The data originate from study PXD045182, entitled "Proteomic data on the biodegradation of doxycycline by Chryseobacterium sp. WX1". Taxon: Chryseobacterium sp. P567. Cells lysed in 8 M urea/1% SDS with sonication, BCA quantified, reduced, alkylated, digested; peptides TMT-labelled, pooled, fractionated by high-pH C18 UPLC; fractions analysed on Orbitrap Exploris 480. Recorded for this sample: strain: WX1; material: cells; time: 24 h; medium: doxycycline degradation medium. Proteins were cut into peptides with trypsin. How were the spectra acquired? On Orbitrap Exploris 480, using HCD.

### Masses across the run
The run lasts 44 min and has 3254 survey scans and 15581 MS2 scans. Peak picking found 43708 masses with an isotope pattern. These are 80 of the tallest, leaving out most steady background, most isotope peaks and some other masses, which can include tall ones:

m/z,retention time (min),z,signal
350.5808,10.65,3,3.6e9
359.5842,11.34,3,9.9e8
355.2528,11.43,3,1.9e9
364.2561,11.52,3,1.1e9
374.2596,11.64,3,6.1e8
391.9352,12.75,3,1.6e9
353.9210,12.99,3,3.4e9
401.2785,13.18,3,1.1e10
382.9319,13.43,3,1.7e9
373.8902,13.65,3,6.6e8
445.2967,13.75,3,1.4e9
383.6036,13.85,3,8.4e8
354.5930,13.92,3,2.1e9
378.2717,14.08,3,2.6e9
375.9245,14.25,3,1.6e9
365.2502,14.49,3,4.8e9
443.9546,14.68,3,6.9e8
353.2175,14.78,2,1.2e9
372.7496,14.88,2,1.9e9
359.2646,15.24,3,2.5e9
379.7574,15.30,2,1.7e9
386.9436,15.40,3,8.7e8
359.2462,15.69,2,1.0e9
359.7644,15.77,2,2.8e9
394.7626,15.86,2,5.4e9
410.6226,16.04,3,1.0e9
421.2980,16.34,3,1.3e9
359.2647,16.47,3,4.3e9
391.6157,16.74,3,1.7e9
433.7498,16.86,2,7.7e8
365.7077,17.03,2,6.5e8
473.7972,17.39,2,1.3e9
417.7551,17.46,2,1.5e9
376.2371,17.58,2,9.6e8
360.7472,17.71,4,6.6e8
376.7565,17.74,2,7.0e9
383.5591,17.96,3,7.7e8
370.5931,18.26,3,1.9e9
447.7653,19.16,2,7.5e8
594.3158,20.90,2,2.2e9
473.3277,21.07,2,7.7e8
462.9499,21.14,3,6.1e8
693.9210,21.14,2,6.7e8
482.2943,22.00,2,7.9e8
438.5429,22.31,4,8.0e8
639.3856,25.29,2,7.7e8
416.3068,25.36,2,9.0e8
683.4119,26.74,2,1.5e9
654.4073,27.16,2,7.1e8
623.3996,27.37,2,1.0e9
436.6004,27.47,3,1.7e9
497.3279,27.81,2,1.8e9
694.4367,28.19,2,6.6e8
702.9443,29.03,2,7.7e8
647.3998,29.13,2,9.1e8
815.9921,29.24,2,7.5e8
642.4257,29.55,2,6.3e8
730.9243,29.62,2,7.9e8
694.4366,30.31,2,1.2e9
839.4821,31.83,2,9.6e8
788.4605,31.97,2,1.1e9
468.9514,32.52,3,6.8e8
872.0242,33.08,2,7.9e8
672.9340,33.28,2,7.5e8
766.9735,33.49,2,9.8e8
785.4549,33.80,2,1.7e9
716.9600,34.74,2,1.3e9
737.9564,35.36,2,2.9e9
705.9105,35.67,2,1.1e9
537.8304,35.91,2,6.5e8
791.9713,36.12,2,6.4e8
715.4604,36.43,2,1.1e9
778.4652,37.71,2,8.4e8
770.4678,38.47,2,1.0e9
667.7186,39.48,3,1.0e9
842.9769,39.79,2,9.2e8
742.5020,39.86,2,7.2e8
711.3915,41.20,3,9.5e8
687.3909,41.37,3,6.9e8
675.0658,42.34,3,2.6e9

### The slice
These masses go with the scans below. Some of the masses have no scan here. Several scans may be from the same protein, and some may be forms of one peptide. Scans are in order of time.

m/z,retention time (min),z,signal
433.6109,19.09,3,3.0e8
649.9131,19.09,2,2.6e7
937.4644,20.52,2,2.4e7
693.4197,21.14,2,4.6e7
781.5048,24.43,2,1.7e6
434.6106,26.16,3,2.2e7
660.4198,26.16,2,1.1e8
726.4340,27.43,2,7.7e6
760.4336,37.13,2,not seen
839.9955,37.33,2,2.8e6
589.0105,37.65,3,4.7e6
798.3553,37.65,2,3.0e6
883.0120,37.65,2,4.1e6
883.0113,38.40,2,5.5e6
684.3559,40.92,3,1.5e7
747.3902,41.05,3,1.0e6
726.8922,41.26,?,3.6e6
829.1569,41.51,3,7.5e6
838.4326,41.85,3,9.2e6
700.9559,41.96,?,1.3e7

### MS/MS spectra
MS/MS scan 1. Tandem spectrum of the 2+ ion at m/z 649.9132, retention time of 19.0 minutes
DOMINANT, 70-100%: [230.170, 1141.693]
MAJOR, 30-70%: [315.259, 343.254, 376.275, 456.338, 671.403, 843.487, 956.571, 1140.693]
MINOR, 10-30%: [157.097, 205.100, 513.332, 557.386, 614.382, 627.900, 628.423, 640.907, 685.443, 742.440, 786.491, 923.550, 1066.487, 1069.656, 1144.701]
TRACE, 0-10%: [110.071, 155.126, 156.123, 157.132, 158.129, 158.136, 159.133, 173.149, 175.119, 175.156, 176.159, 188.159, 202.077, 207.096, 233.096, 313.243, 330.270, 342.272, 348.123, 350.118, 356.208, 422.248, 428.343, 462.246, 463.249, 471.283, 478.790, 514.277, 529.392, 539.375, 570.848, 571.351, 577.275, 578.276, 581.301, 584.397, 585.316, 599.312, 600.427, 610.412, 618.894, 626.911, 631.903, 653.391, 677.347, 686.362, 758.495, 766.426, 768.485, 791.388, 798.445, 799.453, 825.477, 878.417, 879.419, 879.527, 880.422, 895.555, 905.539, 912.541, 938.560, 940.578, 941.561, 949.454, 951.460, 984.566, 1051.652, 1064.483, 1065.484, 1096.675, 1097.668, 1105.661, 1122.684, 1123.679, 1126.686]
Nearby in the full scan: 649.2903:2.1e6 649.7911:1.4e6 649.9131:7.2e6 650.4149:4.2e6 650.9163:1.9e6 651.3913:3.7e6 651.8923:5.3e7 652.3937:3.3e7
First choice: [+229.1629]-IITAGTHK[+229.1629], firm, 99%
From: Nucleotide sugar dehydrogenase (EU348_05100, A0A411DJQ3, Chryseobacterium indologenes)
Fragment ions: 110.071: Imm-H, 230.170: cleaved tag, 315.259: a1, 343.254: b1, 376.275: y1, 422.248: y6++, 428.343: a2, 456.338: b2, 478.790: y7++, 513.332: y2, 529.392: a3, 539.375: b3-H2O, 557.386: b3, 600.427: a4, 610.412: b4-H2O, 614.382: y3, 628.423: b4, 640.907: parent-H2O++, 653.391: y4-H2O, 671.403: y4, 685.443: b5, 742.440: y5, 758.495: a6, 768.485: b6-H2O, 786.491: b6, 825.477: y6-H2O, 843.487: y6, 895.555: a7, 905.539: b7-H2O, 923.550: b7, 938.560: y7-H2O, 956.571: y7

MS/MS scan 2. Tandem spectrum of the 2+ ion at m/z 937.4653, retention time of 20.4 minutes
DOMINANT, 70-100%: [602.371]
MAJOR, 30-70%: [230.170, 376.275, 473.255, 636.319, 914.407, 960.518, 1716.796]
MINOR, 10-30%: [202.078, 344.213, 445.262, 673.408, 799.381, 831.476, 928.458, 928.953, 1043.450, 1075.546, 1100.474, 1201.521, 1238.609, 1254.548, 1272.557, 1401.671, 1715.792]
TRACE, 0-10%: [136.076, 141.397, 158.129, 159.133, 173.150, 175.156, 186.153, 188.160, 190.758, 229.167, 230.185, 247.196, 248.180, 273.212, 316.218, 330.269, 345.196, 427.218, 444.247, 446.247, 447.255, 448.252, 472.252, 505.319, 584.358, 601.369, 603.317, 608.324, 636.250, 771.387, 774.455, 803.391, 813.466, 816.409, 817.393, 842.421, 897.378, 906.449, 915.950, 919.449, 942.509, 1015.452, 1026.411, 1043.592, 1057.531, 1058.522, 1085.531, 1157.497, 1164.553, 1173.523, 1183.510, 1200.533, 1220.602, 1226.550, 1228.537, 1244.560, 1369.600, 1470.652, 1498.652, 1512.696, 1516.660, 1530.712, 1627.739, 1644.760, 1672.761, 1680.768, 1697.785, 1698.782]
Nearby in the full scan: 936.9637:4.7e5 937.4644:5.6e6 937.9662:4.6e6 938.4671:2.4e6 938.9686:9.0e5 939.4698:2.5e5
First choice: [+229.1629]-NEYYDEGTAPEK[+229.1629], firm, 99%
From: Isoleucine--tRNA ligase (ileS, A0A411DNW4, Chryseobacterium indologenes)
Fragment ions: 136.076: Imm-Y, 230.170: cleaved tag, 316.218: a1, 344.213: b1, 376.275: y1, 445.262: a2, 472.252: y7-NH3++, 473.255: b2, 505.319: y2, 584.358: y3-H2O, 602.371: y3, 608.324: a3, 636.319: b3, 673.408: y4, 771.387: a4, 774.455: y5, 799.381: b4, 813.466: y6-H2O, 831.476: y6, 897.378: b5-NH3, 914.407: b5, 928.458: parent-H2O++, 928.953: parent-NH3++, 942.509: y7-H2O, 960.518: y7, 1015.452: a6, 1043.450: b6, 1057.531: y8-H2O, 1058.522: y8-NH3, 1075.546: y8, 1100.474: b7, 1173.523: a8, 1183.510: b8-H2O, 1201.521: b8, 1220.602: y9-H2O, 1238.609: y9, 1244.560: a9, 1254.548: b9-H2O, 1272.557: b9, 1369.600: b10, 1401.671: y10, 1470.652: a11, 1498.652: b11, 1512.696: y11-H2O, 1530.712: y11

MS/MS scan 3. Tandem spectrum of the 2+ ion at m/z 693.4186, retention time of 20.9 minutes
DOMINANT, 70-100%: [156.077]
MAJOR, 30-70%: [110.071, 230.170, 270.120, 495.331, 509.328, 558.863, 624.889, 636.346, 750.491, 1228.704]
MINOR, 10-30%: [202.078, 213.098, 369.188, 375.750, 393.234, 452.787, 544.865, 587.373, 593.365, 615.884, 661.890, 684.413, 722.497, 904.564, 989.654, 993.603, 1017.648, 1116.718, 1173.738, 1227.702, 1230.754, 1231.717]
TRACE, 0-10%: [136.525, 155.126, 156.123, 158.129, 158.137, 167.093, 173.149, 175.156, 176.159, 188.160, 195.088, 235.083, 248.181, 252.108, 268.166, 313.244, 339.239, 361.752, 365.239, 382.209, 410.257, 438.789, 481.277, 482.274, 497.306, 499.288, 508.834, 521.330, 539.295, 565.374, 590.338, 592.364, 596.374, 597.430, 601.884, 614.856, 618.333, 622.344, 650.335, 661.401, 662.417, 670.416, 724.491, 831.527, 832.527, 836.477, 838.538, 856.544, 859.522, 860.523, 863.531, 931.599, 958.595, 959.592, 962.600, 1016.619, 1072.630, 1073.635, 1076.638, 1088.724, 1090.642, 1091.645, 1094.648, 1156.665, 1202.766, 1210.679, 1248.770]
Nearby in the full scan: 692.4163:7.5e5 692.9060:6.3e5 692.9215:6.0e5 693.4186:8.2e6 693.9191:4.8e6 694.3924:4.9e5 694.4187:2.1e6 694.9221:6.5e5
First choice: [+229.1629]-YK[+229.1629]PGLVGGH, firm, 99%
From: Nucleotide sugar dehydrogenase (EU348_05100, A0A411DJQ3, Chryseobacterium indologenes)
Fragment ions: 110.071: Imm-H, 156.077: y1, 195.088: y2-H2O, 213.098: y2, 230.170: cleaved tag, 252.108: y3-H2O, 268.166: internal-PGL, 270.120: y3, 365.239: a1, 369.188: y4, 393.234: b1, 452.787: b4++, 481.277: internal-PGLVGG, 482.274: y5, 497.306: y8++, 509.328: b5++, 539.295: y6, 558.863: b6++, 587.373: b7++, 615.884: b8++, 636.346: y7, 684.413: parent-H2O++, 722.497: a2, 750.491: b2, 904.564: b4, 989.654: a5, 993.603: y8, 1017.648: b5, 1088.724: a6, 1116.718: b6, 1173.738: b7, 1202.766: a8, 1230.754: b8

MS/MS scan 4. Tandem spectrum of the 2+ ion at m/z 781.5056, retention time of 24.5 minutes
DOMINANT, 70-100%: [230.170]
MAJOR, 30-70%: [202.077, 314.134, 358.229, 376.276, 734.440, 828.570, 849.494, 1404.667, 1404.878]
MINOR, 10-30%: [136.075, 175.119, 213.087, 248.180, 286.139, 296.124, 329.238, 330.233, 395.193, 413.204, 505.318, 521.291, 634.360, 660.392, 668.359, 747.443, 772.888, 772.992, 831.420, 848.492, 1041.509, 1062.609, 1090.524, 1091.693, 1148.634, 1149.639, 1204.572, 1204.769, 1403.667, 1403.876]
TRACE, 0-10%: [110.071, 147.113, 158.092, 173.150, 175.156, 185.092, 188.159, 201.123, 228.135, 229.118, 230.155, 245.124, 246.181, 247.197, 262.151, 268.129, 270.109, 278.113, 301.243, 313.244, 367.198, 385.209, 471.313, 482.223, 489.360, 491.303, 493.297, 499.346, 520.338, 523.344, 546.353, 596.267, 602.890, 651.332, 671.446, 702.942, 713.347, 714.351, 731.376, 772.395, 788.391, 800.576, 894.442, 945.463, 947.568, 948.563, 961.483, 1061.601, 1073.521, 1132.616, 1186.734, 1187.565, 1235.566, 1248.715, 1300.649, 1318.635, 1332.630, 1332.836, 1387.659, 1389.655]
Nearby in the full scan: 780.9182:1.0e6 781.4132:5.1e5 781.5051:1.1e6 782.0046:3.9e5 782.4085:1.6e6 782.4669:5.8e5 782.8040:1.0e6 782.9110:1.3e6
First choice: [+229.1629]-QIK[+229.1629]PNFK[+229.1629], fair, 80%; else something else, speculative, 20%
From: Isoleucine--tRNA ligase (ileS, A0A411DNW4, Chryseobacterium indologenes), if the peptide is right
Fragment ions: 230.170: cleaved tag, 330.233: a1, 358.229: b1, 376.276: y1, 471.313: b2, 520.338: b5++, 523.344: y2, 546.353: y5++, 602.890: y6++, 734.440: y4, 772.992: parent-NH3++, 800.576: a3, 828.570: b3, 1091.693: y5, 1186.734: b6

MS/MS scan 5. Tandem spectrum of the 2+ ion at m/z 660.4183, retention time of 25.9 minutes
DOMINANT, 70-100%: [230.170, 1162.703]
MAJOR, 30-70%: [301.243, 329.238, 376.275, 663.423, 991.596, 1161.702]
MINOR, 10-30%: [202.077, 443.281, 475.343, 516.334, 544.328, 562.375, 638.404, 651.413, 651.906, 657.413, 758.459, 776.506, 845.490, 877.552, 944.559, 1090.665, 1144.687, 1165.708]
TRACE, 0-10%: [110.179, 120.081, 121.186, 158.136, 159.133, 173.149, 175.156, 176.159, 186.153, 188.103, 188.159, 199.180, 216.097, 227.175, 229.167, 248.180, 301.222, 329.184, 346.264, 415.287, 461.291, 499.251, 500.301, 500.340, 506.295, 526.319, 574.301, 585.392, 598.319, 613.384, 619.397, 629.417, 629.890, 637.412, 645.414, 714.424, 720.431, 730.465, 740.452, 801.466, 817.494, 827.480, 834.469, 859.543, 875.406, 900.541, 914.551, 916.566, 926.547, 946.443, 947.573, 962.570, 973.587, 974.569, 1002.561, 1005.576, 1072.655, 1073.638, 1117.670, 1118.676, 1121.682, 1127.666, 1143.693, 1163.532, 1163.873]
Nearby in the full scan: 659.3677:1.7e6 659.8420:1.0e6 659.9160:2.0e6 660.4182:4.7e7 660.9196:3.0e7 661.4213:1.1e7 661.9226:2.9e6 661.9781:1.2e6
First choice: [+229.1629]-VNTLTSVK[+229.1629], firm, 99%
From: a variant or close relative of Nucleotide sugar dehydrogenase (EU348_05100, A0A411DJQ3, Chryseobacterium indologenes)
Fragment ions: 188.103: internal-NT-CO, 216.097: internal-NT, 230.170: cleaved tag, 301.243: a1, 329.184: internal-NTL, 329.238: b1, 376.275: y1, 415.287: a2, 443.281: b2, 475.343: y2, 516.334: a3, 526.319: b3-H2O, 544.328: b3, 562.375: y3, 629.417: a4, 645.414: y4-H2O, 651.413: parent-H2O++, 651.906: parent-NH3++, 657.413: b4, 663.423: y4, 730.465: a5, 740.452: b5-H2O, 758.459: b5, 776.506: y5, 817.494: a6, 827.480: b6-H2O, 845.490: b6, 859.543: y6-H2O, 877.552: y6, 916.566: a7, 926.547: b7-H2O, 944.559: b7, 973.587: y7-H2O, 974.569: y7-NH3, 991.596: y7

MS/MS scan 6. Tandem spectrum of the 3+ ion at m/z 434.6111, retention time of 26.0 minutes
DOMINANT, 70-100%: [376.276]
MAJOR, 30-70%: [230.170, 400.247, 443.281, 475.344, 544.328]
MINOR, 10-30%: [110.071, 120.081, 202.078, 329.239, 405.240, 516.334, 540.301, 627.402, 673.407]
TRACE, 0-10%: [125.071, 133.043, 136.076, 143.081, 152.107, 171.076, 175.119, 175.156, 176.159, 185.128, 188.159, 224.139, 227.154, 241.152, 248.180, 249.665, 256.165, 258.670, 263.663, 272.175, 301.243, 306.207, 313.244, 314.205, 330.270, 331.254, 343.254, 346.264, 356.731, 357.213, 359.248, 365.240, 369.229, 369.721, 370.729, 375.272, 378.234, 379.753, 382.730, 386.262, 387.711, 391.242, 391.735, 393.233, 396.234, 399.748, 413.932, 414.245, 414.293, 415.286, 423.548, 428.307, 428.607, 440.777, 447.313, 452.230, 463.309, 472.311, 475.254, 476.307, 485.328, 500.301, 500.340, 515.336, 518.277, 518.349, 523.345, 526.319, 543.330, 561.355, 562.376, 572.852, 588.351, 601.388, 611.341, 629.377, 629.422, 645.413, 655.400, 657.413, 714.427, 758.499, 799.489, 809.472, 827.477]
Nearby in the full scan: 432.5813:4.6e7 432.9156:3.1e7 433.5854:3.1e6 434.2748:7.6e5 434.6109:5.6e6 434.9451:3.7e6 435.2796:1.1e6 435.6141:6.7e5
Against scan 5, the neutral mass is about 18.01 Da lighter. The peaks in common include scan 5's b1, b2, b3, b4, y1, y2 and y3. Moved by the same mass: scan 5's b6 to 827.477, y4 to 645.413, y5 to 758.499.
First choice: [+229.1629]-VNTLT[-18.0106]SVK[+229.1629], good, 90%
From: a variant or close relative of Nucleotide sugar dehydrogenase (EU348_05100, A0A411DJQ3, Chryseobacterium indologenes)
Fragment ions: 143.081: internal-T[-18.0106]S-CO, 171.076: internal-T[-18.0106]S, 230.170: cleaved tag, 301.243: a1, 314.205: y4-H2O++, 329.239: b1, 359.248: y1-NH3, 376.276: y1, 379.753: y5++, 415.286: a2, 428.607: parent-H2O+++, 443.281: b2, 475.344: y2, 516.334: a3, 526.319: b3-H2O, 544.328: b3, 562.376: y3, 627.402: y4-H2O, 629.422: a4, 645.413: y4, 657.413: b4, 758.499: y5, 799.489: a6, 809.472: b6-H2O, 827.477: b6

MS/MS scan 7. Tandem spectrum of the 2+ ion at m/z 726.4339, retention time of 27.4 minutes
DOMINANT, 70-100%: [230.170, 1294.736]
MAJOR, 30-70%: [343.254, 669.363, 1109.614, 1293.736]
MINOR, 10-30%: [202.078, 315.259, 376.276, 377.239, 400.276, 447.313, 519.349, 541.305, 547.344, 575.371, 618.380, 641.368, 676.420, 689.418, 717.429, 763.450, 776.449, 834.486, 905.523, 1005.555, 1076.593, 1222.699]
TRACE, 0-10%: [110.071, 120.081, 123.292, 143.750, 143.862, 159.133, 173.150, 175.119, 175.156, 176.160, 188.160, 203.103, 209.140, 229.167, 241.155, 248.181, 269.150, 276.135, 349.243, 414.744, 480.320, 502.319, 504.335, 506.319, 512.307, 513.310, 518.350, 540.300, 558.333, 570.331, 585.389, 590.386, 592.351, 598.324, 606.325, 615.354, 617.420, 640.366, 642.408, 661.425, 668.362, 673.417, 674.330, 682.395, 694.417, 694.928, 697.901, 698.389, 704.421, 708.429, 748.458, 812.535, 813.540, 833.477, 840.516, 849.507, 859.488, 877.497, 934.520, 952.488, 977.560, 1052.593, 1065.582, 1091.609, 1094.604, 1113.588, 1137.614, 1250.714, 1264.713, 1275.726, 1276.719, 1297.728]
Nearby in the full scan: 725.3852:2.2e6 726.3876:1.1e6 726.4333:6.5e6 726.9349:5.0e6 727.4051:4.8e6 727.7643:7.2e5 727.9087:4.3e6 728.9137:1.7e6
First choice: [+229.1629]-IGFAASTGAAK[+229.1629], firm, 99%
From: Uncharacterized protein (EU348_10445, A0A411DMI5, Chryseobacterium indologenes)
Fragment ions: 120.081: Imm-F, 230.170: cleaved tag, 276.135: internal-GFA, 315.259: a1, 343.254: b1, 376.276: y1, 400.276: b2, 447.313: y2, 518.350: y3, 519.349: a3, 547.344: b3, 575.371: y4, 590.386: a4, 618.380: b4, 661.425: a5, 676.420: y5, 689.418: b5, 717.429: parent-H2O++, 748.458: a6, 763.450: y6, 776.449: b6, 834.486: y7, 849.507: a7, 859.488: b7-H2O, 877.497: b7, 905.523: y8, 934.520: b8, 977.560: a9, 1005.555: b9, 1052.593: y9, 1076.593: b10, 1091.609: y10-H2O, 1109.614: y10

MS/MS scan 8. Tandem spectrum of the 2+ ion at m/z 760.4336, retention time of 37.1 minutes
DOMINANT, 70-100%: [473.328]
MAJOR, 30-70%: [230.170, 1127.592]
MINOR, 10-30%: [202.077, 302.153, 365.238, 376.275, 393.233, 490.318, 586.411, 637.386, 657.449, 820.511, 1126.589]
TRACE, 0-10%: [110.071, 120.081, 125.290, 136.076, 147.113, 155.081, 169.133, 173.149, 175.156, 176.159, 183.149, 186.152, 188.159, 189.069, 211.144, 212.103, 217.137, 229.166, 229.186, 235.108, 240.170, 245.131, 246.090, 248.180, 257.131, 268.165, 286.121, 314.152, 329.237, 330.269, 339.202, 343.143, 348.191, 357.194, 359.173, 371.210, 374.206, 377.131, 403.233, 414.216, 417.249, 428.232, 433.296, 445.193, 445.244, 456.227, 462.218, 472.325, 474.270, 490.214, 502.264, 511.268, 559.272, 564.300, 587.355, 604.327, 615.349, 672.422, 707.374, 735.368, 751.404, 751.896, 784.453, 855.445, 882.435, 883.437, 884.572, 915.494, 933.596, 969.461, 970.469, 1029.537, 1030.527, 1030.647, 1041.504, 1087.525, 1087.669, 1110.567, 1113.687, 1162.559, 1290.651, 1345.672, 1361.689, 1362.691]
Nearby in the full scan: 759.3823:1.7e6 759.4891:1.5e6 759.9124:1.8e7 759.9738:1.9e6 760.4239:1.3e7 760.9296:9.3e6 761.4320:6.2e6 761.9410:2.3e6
First choice: IMGMGPIYAIPK[+229.1629], firm, 99%
From: acetyl-CoA C-acyltransferase (AOB46_11045, A0A0N0ZWS6, Chryseobacterium indologenes)
Fragment ions: 136.076: Imm-Y, 217.137: a2, 230.170: cleaved tag, 245.131: b2, 246.090: internal-GMG, 268.165: internal-GPI, 286.121: internal-MGP, 302.153: b3, 343.143: internal-GMGP, 348.191: internal-IYA, 374.206: internal-PIY, 376.275: y1, 377.131: internal-MGMG, 445.244: internal-PIYA, 462.218: a5, 473.328: y2, 490.214: b5, 586.411: y3, 657.449: y4, 820.511: y5, 933.596: y6, 1030.647: y7, 1087.669: y8

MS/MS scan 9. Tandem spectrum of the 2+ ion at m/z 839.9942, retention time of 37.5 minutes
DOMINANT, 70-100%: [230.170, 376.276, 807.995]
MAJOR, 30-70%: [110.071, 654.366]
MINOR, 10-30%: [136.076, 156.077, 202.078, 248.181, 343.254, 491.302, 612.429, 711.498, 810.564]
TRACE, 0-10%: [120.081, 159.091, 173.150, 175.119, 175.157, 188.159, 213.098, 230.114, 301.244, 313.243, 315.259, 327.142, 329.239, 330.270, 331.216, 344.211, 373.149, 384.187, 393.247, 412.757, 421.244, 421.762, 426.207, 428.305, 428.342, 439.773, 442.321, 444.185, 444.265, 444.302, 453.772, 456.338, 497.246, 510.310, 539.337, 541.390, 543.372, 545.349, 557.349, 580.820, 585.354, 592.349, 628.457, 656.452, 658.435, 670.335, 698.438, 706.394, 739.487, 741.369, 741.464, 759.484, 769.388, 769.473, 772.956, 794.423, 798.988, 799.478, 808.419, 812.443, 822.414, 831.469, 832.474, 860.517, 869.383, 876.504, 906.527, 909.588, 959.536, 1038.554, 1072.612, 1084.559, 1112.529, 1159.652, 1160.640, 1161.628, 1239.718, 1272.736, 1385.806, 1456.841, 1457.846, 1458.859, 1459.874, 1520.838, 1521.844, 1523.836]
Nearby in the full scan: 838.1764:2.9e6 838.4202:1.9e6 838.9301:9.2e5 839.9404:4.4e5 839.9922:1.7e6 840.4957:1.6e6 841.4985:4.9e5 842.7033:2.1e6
First choice: [+229.1629]-LISLM[+15.9949]GLNTDK[+229.1629], firm, 99%
From: acetyl-CoA C-acyltransferase (AOB46_11045, A0A0N0ZWS6, Chryseobacterium indologenes)
Fragment ions: 230.170: cleaved tag, 315.259: a1, 343.254: b1, 376.276: y1, 428.342: a2, 456.338: b2, 491.302: y2, 543.372: b3, 592.349: y3, 628.457: a4, 656.452: b4, 706.394: y4, 739.487: b5-CH4SO, 807.995: parent-CH4SO++, 860.517: b6, 876.504: y6, 959.536: y7-CH4SO, 1159.652: y9-CH4SO, 1239.718: b10-CH4SO, 1272.736: y10-CH4SO

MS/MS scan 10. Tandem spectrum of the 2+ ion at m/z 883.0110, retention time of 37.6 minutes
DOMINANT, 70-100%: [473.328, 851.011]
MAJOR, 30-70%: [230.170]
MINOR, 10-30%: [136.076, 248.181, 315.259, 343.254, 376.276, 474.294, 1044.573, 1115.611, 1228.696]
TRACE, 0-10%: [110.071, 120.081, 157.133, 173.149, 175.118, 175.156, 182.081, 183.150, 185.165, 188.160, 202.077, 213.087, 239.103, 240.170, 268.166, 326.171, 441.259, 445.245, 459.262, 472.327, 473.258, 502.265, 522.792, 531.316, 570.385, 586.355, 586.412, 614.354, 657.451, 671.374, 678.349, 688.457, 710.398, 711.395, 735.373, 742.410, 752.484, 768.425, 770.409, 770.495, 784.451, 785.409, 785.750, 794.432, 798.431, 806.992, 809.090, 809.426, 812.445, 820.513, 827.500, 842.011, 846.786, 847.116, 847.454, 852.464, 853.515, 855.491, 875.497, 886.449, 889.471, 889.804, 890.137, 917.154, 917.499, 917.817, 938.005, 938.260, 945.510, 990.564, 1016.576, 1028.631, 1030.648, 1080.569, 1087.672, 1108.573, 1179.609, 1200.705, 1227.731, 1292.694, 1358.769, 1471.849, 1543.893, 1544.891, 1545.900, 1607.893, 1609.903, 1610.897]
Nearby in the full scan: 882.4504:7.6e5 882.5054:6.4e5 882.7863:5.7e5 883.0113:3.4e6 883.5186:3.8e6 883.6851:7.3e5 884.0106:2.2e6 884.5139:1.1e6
Against scan 8, the neutral mass is about 245.15 Da heavier. Recurring here: scan 8's y1, y2, y3, y4, y5, y7 and y8. Shifted by that mass: scan 8's b5 to 735.373.
First choice: [+229.1629]-IMGM[+15.9949]GPIYAIPK[+229.1629], firm, 99%
From: acetyl-CoA C-acyltransferase (AOB46_11045, A0A0N0ZWS6, Chryseobacterium indologenes)
Fragment ions: 136.076: Imm-Y, 230.170: cleaved tag, 268.166: internal-GPI, 315.259: a1, 343.254: b1, 376.276: y1, 445.245: internal-PIYA, 473.328: y2, 474.294: b2, 531.316: b3, 586.412: y3, 614.354: b4-CH4SO, 657.451: y4, 671.374: b5-CH4SO, 678.349: b4, 735.373: b5, 768.425: b6-CH4SO, 820.513: y5, 851.011: parent-CH4SO++, 945.510: b7, 1030.648: y7, 1044.573: b8-CH4SO, 1087.672: y8, 1108.573: b8, 1115.611: b9-CH4SO, 1179.609: b9, 1227.731: y10-CH4SO, 1228.696: b10-CH4SO, 1292.694: b10, 1358.769: y11-CH4SO

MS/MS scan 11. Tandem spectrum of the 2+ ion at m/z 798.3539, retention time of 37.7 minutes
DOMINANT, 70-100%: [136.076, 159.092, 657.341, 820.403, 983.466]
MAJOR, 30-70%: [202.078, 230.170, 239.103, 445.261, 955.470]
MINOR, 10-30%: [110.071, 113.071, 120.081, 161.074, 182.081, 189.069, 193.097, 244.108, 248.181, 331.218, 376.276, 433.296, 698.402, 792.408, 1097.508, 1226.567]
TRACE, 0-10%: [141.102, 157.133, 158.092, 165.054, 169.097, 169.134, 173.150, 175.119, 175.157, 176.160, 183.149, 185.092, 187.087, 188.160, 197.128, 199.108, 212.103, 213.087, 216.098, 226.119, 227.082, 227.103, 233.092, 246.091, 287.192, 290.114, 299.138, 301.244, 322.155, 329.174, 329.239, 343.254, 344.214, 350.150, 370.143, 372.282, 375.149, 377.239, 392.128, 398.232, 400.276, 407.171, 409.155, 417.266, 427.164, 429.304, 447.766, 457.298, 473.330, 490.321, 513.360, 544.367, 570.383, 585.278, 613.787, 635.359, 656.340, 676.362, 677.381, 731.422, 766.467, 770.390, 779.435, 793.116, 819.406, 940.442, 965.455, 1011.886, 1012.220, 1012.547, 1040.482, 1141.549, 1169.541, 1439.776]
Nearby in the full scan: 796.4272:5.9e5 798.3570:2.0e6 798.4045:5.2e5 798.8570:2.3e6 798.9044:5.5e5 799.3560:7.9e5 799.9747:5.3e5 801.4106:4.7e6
First choice: [+229.1629]-TNPDYYWGMGY, firm, 99%
From: acetyl-CoA C-acyltransferase (AOB46_11045, A0A0N0ZWS6, Chryseobacterium indologenes)
Fragment ions: 136.076: Imm-Y, 159.092: Imm-W, 161.074: internal-GM-CO, 182.081: y1, 185.092: internal-PD-CO, 189.069: internal-GM, 212.103: internal-NP, 213.087: internal-PD, 230.170: cleaved tag, 239.103: y2, 244.108: internal-WG, 246.091: internal-GMG, 322.155: internal-YW-CO, 331.218: b1, 350.150: internal-YW, 370.143: y3, 375.149: internal-WGM, 407.171: internal-YWG, 409.155: y4-H2O, 417.266: a2, 427.164: y4, 445.261: b2, 657.341: b4, 792.408: a5, 820.403: b5, 955.470: a6, 965.455: b6-H2O, 983.466: b6, 1141.549: a7, 1169.541: b7, 1226.567: b8

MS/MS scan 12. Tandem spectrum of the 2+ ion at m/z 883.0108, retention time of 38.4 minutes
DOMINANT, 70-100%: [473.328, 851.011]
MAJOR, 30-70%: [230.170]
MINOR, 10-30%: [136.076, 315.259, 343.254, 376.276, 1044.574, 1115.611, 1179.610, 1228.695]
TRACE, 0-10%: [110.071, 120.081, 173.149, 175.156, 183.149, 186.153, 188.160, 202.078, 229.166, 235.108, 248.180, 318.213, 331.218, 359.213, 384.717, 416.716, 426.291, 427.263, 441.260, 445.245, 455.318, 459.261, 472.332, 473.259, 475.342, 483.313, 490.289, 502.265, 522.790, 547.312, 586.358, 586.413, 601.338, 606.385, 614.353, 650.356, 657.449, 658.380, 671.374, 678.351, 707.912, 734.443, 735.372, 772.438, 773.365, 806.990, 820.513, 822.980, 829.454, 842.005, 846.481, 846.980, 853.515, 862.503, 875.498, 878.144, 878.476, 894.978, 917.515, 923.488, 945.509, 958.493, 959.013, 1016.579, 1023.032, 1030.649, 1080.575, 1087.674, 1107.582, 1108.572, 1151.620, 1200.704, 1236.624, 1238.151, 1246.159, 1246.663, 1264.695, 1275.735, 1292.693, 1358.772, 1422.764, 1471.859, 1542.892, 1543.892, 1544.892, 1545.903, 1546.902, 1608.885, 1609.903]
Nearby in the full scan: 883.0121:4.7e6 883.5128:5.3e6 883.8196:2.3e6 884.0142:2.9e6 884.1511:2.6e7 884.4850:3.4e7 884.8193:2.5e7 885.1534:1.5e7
Same precursor as scan 10. A modification may sit on another residue here, which would move the fragments between the two sites. Shared peaks include that scan's b10, y1, y2, y3, y4, y5, y7 and y8.
First choice: [+229.1629]-IM[+15.9949]GMGPIYAIPK[+229.1629], firm, 99%
From: acetyl-CoA C-acyltransferase (AOB46_11045, A0A0N0ZWS6, Chryseobacterium indologenes)
Fragment ions: 136.076: Imm-Y, 230.170: cleaved tag, 235.108: internal-YA, 315.259: a1, 343.254: b1, 376.276: y1, 426.291: b2-CH4SO, 445.245: internal-PIYA, 455.318: y2-H2O, 473.328: y2, 483.313: b3-CH4SO, 490.289: b2, 547.312: b3, 586.413: y3, 614.353: b4-CH4SO, 650.356: a4, 657.449: y4, 671.374: b5-CH4SO, 678.351: b4, 735.372: b5, 820.513: y5, 851.011: parent-CH4SO++, 917.515: a7, 945.509: b7, 1030.649: y7, 1044.574: b8-CH4SO, 1080.575: a8, 1087.674: y8, 1108.572: b8, 1115.611: b9-CH4SO, 1151.620: a9, 1179.610: b9, 1228.695: b10-CH4SO, 1264.695: a10, 1275.735: y10, 1292.693: b10, 1358.772: y11-CH4SO, 1422.764: y11

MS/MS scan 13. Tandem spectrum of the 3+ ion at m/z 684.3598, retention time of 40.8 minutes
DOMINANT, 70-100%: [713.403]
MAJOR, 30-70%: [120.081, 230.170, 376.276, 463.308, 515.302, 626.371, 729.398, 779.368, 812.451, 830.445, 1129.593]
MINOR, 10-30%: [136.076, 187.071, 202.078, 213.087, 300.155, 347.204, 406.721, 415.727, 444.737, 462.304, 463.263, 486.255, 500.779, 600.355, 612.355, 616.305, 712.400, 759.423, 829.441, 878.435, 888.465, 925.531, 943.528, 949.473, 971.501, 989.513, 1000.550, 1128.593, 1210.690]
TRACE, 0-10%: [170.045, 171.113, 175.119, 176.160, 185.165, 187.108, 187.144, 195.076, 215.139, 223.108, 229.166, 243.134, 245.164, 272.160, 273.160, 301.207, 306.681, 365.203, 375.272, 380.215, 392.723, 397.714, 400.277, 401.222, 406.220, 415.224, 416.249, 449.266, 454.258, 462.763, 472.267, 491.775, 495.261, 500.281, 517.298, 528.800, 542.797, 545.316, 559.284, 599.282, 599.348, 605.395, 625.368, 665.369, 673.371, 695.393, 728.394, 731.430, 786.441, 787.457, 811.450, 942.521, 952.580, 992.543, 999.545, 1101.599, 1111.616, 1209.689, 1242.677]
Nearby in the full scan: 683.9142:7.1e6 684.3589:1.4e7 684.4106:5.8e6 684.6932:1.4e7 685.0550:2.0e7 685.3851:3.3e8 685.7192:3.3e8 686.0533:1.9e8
First choice: [+229.1629]-AVDPFETLAVYGPDATR, firm, 99%
From: Isoleucine--tRNA ligase (ileS, A0A411DNW4, Chryseobacterium indologenes)
Fragment ions: 120.081: Imm-F, 136.076: Imm-Y, 175.119: y1, 223.108: y4-NH3++, 230.170: cleaved tag, 301.207: b1, 347.204: y3, 400.277: b2, 515.302: b3, 559.284: y5, 599.282: y6-NH3, 612.355: b4, 616.305: y6, 731.430: a5, 759.423: b5, 779.368: y7, 878.435: y8, 888.465: b6, 949.473: y9, 971.501: b7-H2O, 989.513: b7

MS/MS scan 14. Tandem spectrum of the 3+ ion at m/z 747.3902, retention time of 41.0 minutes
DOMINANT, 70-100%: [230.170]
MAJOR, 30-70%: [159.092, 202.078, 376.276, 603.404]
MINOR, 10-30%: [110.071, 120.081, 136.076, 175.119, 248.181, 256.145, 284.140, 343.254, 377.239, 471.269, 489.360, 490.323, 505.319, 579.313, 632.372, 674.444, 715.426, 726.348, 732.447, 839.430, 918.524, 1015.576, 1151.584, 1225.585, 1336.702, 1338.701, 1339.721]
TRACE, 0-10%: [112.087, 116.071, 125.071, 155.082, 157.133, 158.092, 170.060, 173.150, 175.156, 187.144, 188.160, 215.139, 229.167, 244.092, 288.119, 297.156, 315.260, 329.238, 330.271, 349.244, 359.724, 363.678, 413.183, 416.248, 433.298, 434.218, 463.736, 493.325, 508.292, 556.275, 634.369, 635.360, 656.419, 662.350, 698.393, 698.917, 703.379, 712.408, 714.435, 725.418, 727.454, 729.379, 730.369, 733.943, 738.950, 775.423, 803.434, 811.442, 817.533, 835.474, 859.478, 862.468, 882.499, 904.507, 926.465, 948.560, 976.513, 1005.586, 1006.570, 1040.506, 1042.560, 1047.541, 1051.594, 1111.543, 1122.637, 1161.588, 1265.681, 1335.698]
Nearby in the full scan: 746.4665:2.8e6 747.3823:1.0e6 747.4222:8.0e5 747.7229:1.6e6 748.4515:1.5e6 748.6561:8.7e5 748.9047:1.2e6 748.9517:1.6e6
First choice: [+229.1629]-WYM[+15.9949]ISNANPWENLK[+229.1629], firm, 99%
From: Isoleucine--tRNA ligase (ileS, A0A411DNW4, Chryseobacterium indologenes)
Fragment ions: 136.076: Imm-Y, 159.092: Imm-W, 230.170: cleaved tag, 376.276: y1, 413.183: internal-PWE, 416.248: b1, 489.360: y2, 508.292: y6++, 579.313: b2, 603.404: y3, 662.350: b3-CH4SO, 714.435: y4-H2O, 726.348: b3, 732.447: y4, 811.442: a4, 839.430: b4, 862.468: b5-CH4SO, 918.524: y5, 926.465: b5, 976.513: b6-CH4SO, 1015.576: y6, 1040.506: b6, 1047.541: b7-CH4SO, 1111.543: b7, 1161.588: b8-CH4SO, 1225.585: b8

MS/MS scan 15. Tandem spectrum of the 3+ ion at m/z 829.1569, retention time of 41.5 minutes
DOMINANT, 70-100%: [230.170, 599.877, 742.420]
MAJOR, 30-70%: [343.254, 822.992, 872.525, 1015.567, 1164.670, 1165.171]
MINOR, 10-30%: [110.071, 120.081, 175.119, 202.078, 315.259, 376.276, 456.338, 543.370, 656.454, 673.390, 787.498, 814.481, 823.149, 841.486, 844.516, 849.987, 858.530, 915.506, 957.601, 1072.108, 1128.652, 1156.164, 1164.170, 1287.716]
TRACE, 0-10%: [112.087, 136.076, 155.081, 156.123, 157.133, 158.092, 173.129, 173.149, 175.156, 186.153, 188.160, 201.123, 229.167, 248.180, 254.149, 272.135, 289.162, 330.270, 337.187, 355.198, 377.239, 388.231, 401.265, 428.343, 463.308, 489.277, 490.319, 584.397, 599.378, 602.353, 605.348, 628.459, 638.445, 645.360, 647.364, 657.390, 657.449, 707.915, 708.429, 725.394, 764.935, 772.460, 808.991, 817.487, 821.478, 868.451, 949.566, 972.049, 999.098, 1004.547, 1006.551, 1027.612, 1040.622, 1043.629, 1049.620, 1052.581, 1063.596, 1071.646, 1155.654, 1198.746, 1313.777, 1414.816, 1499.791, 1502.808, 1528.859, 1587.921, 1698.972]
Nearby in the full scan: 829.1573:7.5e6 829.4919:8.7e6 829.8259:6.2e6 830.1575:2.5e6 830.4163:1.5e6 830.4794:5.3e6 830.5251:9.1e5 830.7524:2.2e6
Compared with scan 9, this peptide measures about 806.48 Da heavier. Shared peaks include scan 9's b1, b2, b3 and b4.
First choice: [+229.1629]-LISLMGLNTDK[+229.1629]VPGVTVNR, firm, 99%
From: acetyl-CoA C-acyltransferase (AOB46_11045, A0A0N0ZWS6, Chryseobacterium indologenes)
Fragment ions: 112.087: Imm-R-NH3, 155.081: internal-PG, 158.092: y1-NH3, 173.129: internal-IS-CO, 175.119: y1, 201.123: internal-IS, 230.170: cleaved tag, 254.149: internal-VPG, 272.135: y2-NH3, 289.162: y2, 315.259: a1, 343.254: b1, 355.198: internal-PGVT, 388.231: y3, 428.343: a2, 456.338: b2, 489.277: y4, 543.370: b3, 599.877: y9++, 628.459: a4, 638.445: b4-H2O, 656.454: b4, 657.390: y10++, 707.915: y11++, 725.394: y7-NH3, 742.420: y7, 764.935: y12++, 787.498: b5, 814.481: b11-NH3++, 821.478: y13++, 822.992: b11++, 823.149: parent-H2O+++, 841.486: y8, 844.516: b6, 849.987: y14++, 872.525: b12++, 915.506: y15++, 949.566: b14++, 957.601: b7, 972.049: y16++, 999.098: b15++, 1015.567: y17++, 1040.622: b16-H2O++, 1049.620: b16++, 1063.596: y18-NH3++, 1071.646: b8, 1072.108: y18++, 1155.654: b9-NH3, 1198.746: y9, 1287.716: b10, 1313.777: y10, 1414.816: y11, 1528.859: y12, 1698.972: y14

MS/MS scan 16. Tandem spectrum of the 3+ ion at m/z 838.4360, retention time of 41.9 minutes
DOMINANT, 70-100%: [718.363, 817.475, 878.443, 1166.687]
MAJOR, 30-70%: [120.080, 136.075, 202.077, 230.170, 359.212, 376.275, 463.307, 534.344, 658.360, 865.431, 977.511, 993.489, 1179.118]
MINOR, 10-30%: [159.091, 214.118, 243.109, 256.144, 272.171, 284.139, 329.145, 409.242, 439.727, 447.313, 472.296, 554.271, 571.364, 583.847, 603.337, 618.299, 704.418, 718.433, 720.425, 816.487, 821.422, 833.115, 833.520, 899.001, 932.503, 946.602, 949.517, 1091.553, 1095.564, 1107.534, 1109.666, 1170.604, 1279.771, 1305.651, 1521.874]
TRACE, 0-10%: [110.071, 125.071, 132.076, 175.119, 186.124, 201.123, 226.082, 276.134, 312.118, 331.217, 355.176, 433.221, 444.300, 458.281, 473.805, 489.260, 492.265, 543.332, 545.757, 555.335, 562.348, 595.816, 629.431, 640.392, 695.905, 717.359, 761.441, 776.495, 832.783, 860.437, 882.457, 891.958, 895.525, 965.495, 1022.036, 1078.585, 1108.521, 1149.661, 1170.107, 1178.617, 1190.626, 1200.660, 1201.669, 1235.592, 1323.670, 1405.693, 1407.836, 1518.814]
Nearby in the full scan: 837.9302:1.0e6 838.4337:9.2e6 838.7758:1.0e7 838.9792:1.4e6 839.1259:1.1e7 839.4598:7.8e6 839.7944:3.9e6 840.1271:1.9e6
First choice: [+229.1629]-ELADYGVNVDIYDPWASK[+229.1629], firm, 99%
From: Nucleotide sugar dehydrogenase (EU348_05100, A0A411DJQ3, Chryseobacterium indologenes)
Fragment ions: 136.075: Imm-Y, 159.091: Imm-W, 186.124: internal-VN-CO, 214.118: internal-VN, 230.170: cleaved tag, 256.144: internal-PW-CO, 284.139: internal-PW, 329.145: internal-NVD, 331.217: a1, 355.176: internal-PWA, 359.212: b1, 376.275: y1, 409.242: y5++, 444.300: a2, 463.307: y2, 472.296: b2, 534.344: y3, 543.332: b3, 658.360: b4, 720.425: y4, 817.475: y5, 821.422: b5, 860.437: b6-H2O, 878.443: b6, 932.503: y6, 949.517: a7, 977.511: b7, 1091.553: b8, 1095.564: y7, 1190.626: b9, 1305.651: b10, 1323.670: y9

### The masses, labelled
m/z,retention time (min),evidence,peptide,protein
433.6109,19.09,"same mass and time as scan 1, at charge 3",[+229.1629]-IITAGTHK[+229.1629],Nucleotide sugar dehydrogenase (A0A411DJQ3)
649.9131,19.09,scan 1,[+229.1629]-IITAGTHK[+229.1629],Nucleotide sugar dehydrogenase (A0A411DJQ3)
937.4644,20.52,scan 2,[+229.1629]-NEYYDEGTAPEK[+229.1629],ileS
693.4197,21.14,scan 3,[+229.1629]-YK[+229.1629]PGLVGGH,Nucleotide sugar dehydrogenase (A0A411DJQ3)
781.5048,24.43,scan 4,[+229.1629]-QIK[+229.1629]PNFK[+229.1629] (uncertain),"ileS, if the peptide is right"
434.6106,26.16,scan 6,[+229.1629]-VNTLT[-18.0106]SVK[+229.1629],a variant or close relative of Nucleotide sugar dehydrogenase (A0A411DJQ3)
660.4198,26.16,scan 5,[+229.1629]-VNTLTSVK[+229.1629],a variant or close relative of Nucleotide sugar dehydrogenase (A0A411DJQ3)
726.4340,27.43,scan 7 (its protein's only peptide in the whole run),[+229.1629]-IGFAASTGAAK[+229.1629],Uncharacterized protein (A0A411DMI5) (rests on one peptide)
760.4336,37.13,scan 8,IMGMGPIYAIPK[+229.1629],acetyl-CoA C-acyltransferase (A0A0N0ZWS6)
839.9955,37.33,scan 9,[+229.1629]-LISLM[+15.9949]GLNTDK[+229.1629],acetyl-CoA C-acyltransferase (A0A0N0ZWS6)
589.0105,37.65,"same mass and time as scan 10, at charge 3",[+229.1629]-IMGM[+15.9949]GPIYAIPK[+229.1629],acetyl-CoA C-acyltransferase (A0A0N0ZWS6)
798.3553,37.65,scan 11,[+229.1629]-TNPDYYWGMGY,acetyl-CoA C-acyltransferase (A0A0N0ZWS6)
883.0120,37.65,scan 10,[+229.1629]-IMGM[+15.9949]GPIYAIPK[+229.1629],acetyl-CoA C-acyltransferase (A0A0N0ZWS6)
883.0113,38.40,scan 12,[+229.1629]-IM[+15.9949]GMGPIYAIPK[+229.1629],acetyl-CoA C-acyltransferase (A0A0N0ZWS6)
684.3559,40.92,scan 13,[+229.1629]-AVDPFETLAVYGPDATR,ileS
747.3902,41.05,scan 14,[+229.1629]-WYM[+15.9949]ISNANPWENLK[+229.1629],ileS
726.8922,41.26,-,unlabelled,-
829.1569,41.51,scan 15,[+229.1629]-LISLMGLNTDK[+229.1629]VPGVTVNR,acetyl-CoA C-acyltransferase (A0A0N0ZWS6)
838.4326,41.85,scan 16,[+229.1629]-ELADYGVNVDIYDPWASK[+229.1629],Nucleotide sugar dehydrogenase (A0A411DJQ3)
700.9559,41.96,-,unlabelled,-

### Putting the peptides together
- Scans 1, 3, 5, 6 and 16: 4 peptides of Nucleotide sugar dehydrogenase (EU348_05100, A0A411DJQ3, Chryseobacterium indologenes) or of its close relatives.
- Scans 2, 13 and 14: 3 peptides of Isoleucine--tRNA ligase (ileS, A0A411DNW4, Chryseobacterium indologenes). These scans cover residues 417-428 and 691-721 of its 1131 residues. Scan 4 may belong here too.
- Scans 8, 9, 10, 11, 12 and 15: 4 peptides of acetyl-CoA C-acyltransferase (AOB46_11045, A0A0N0ZWS6, Chryseobacterium indologenes). These scans cover residues 71-89, 140-150 and 287-298 of its 392 residues.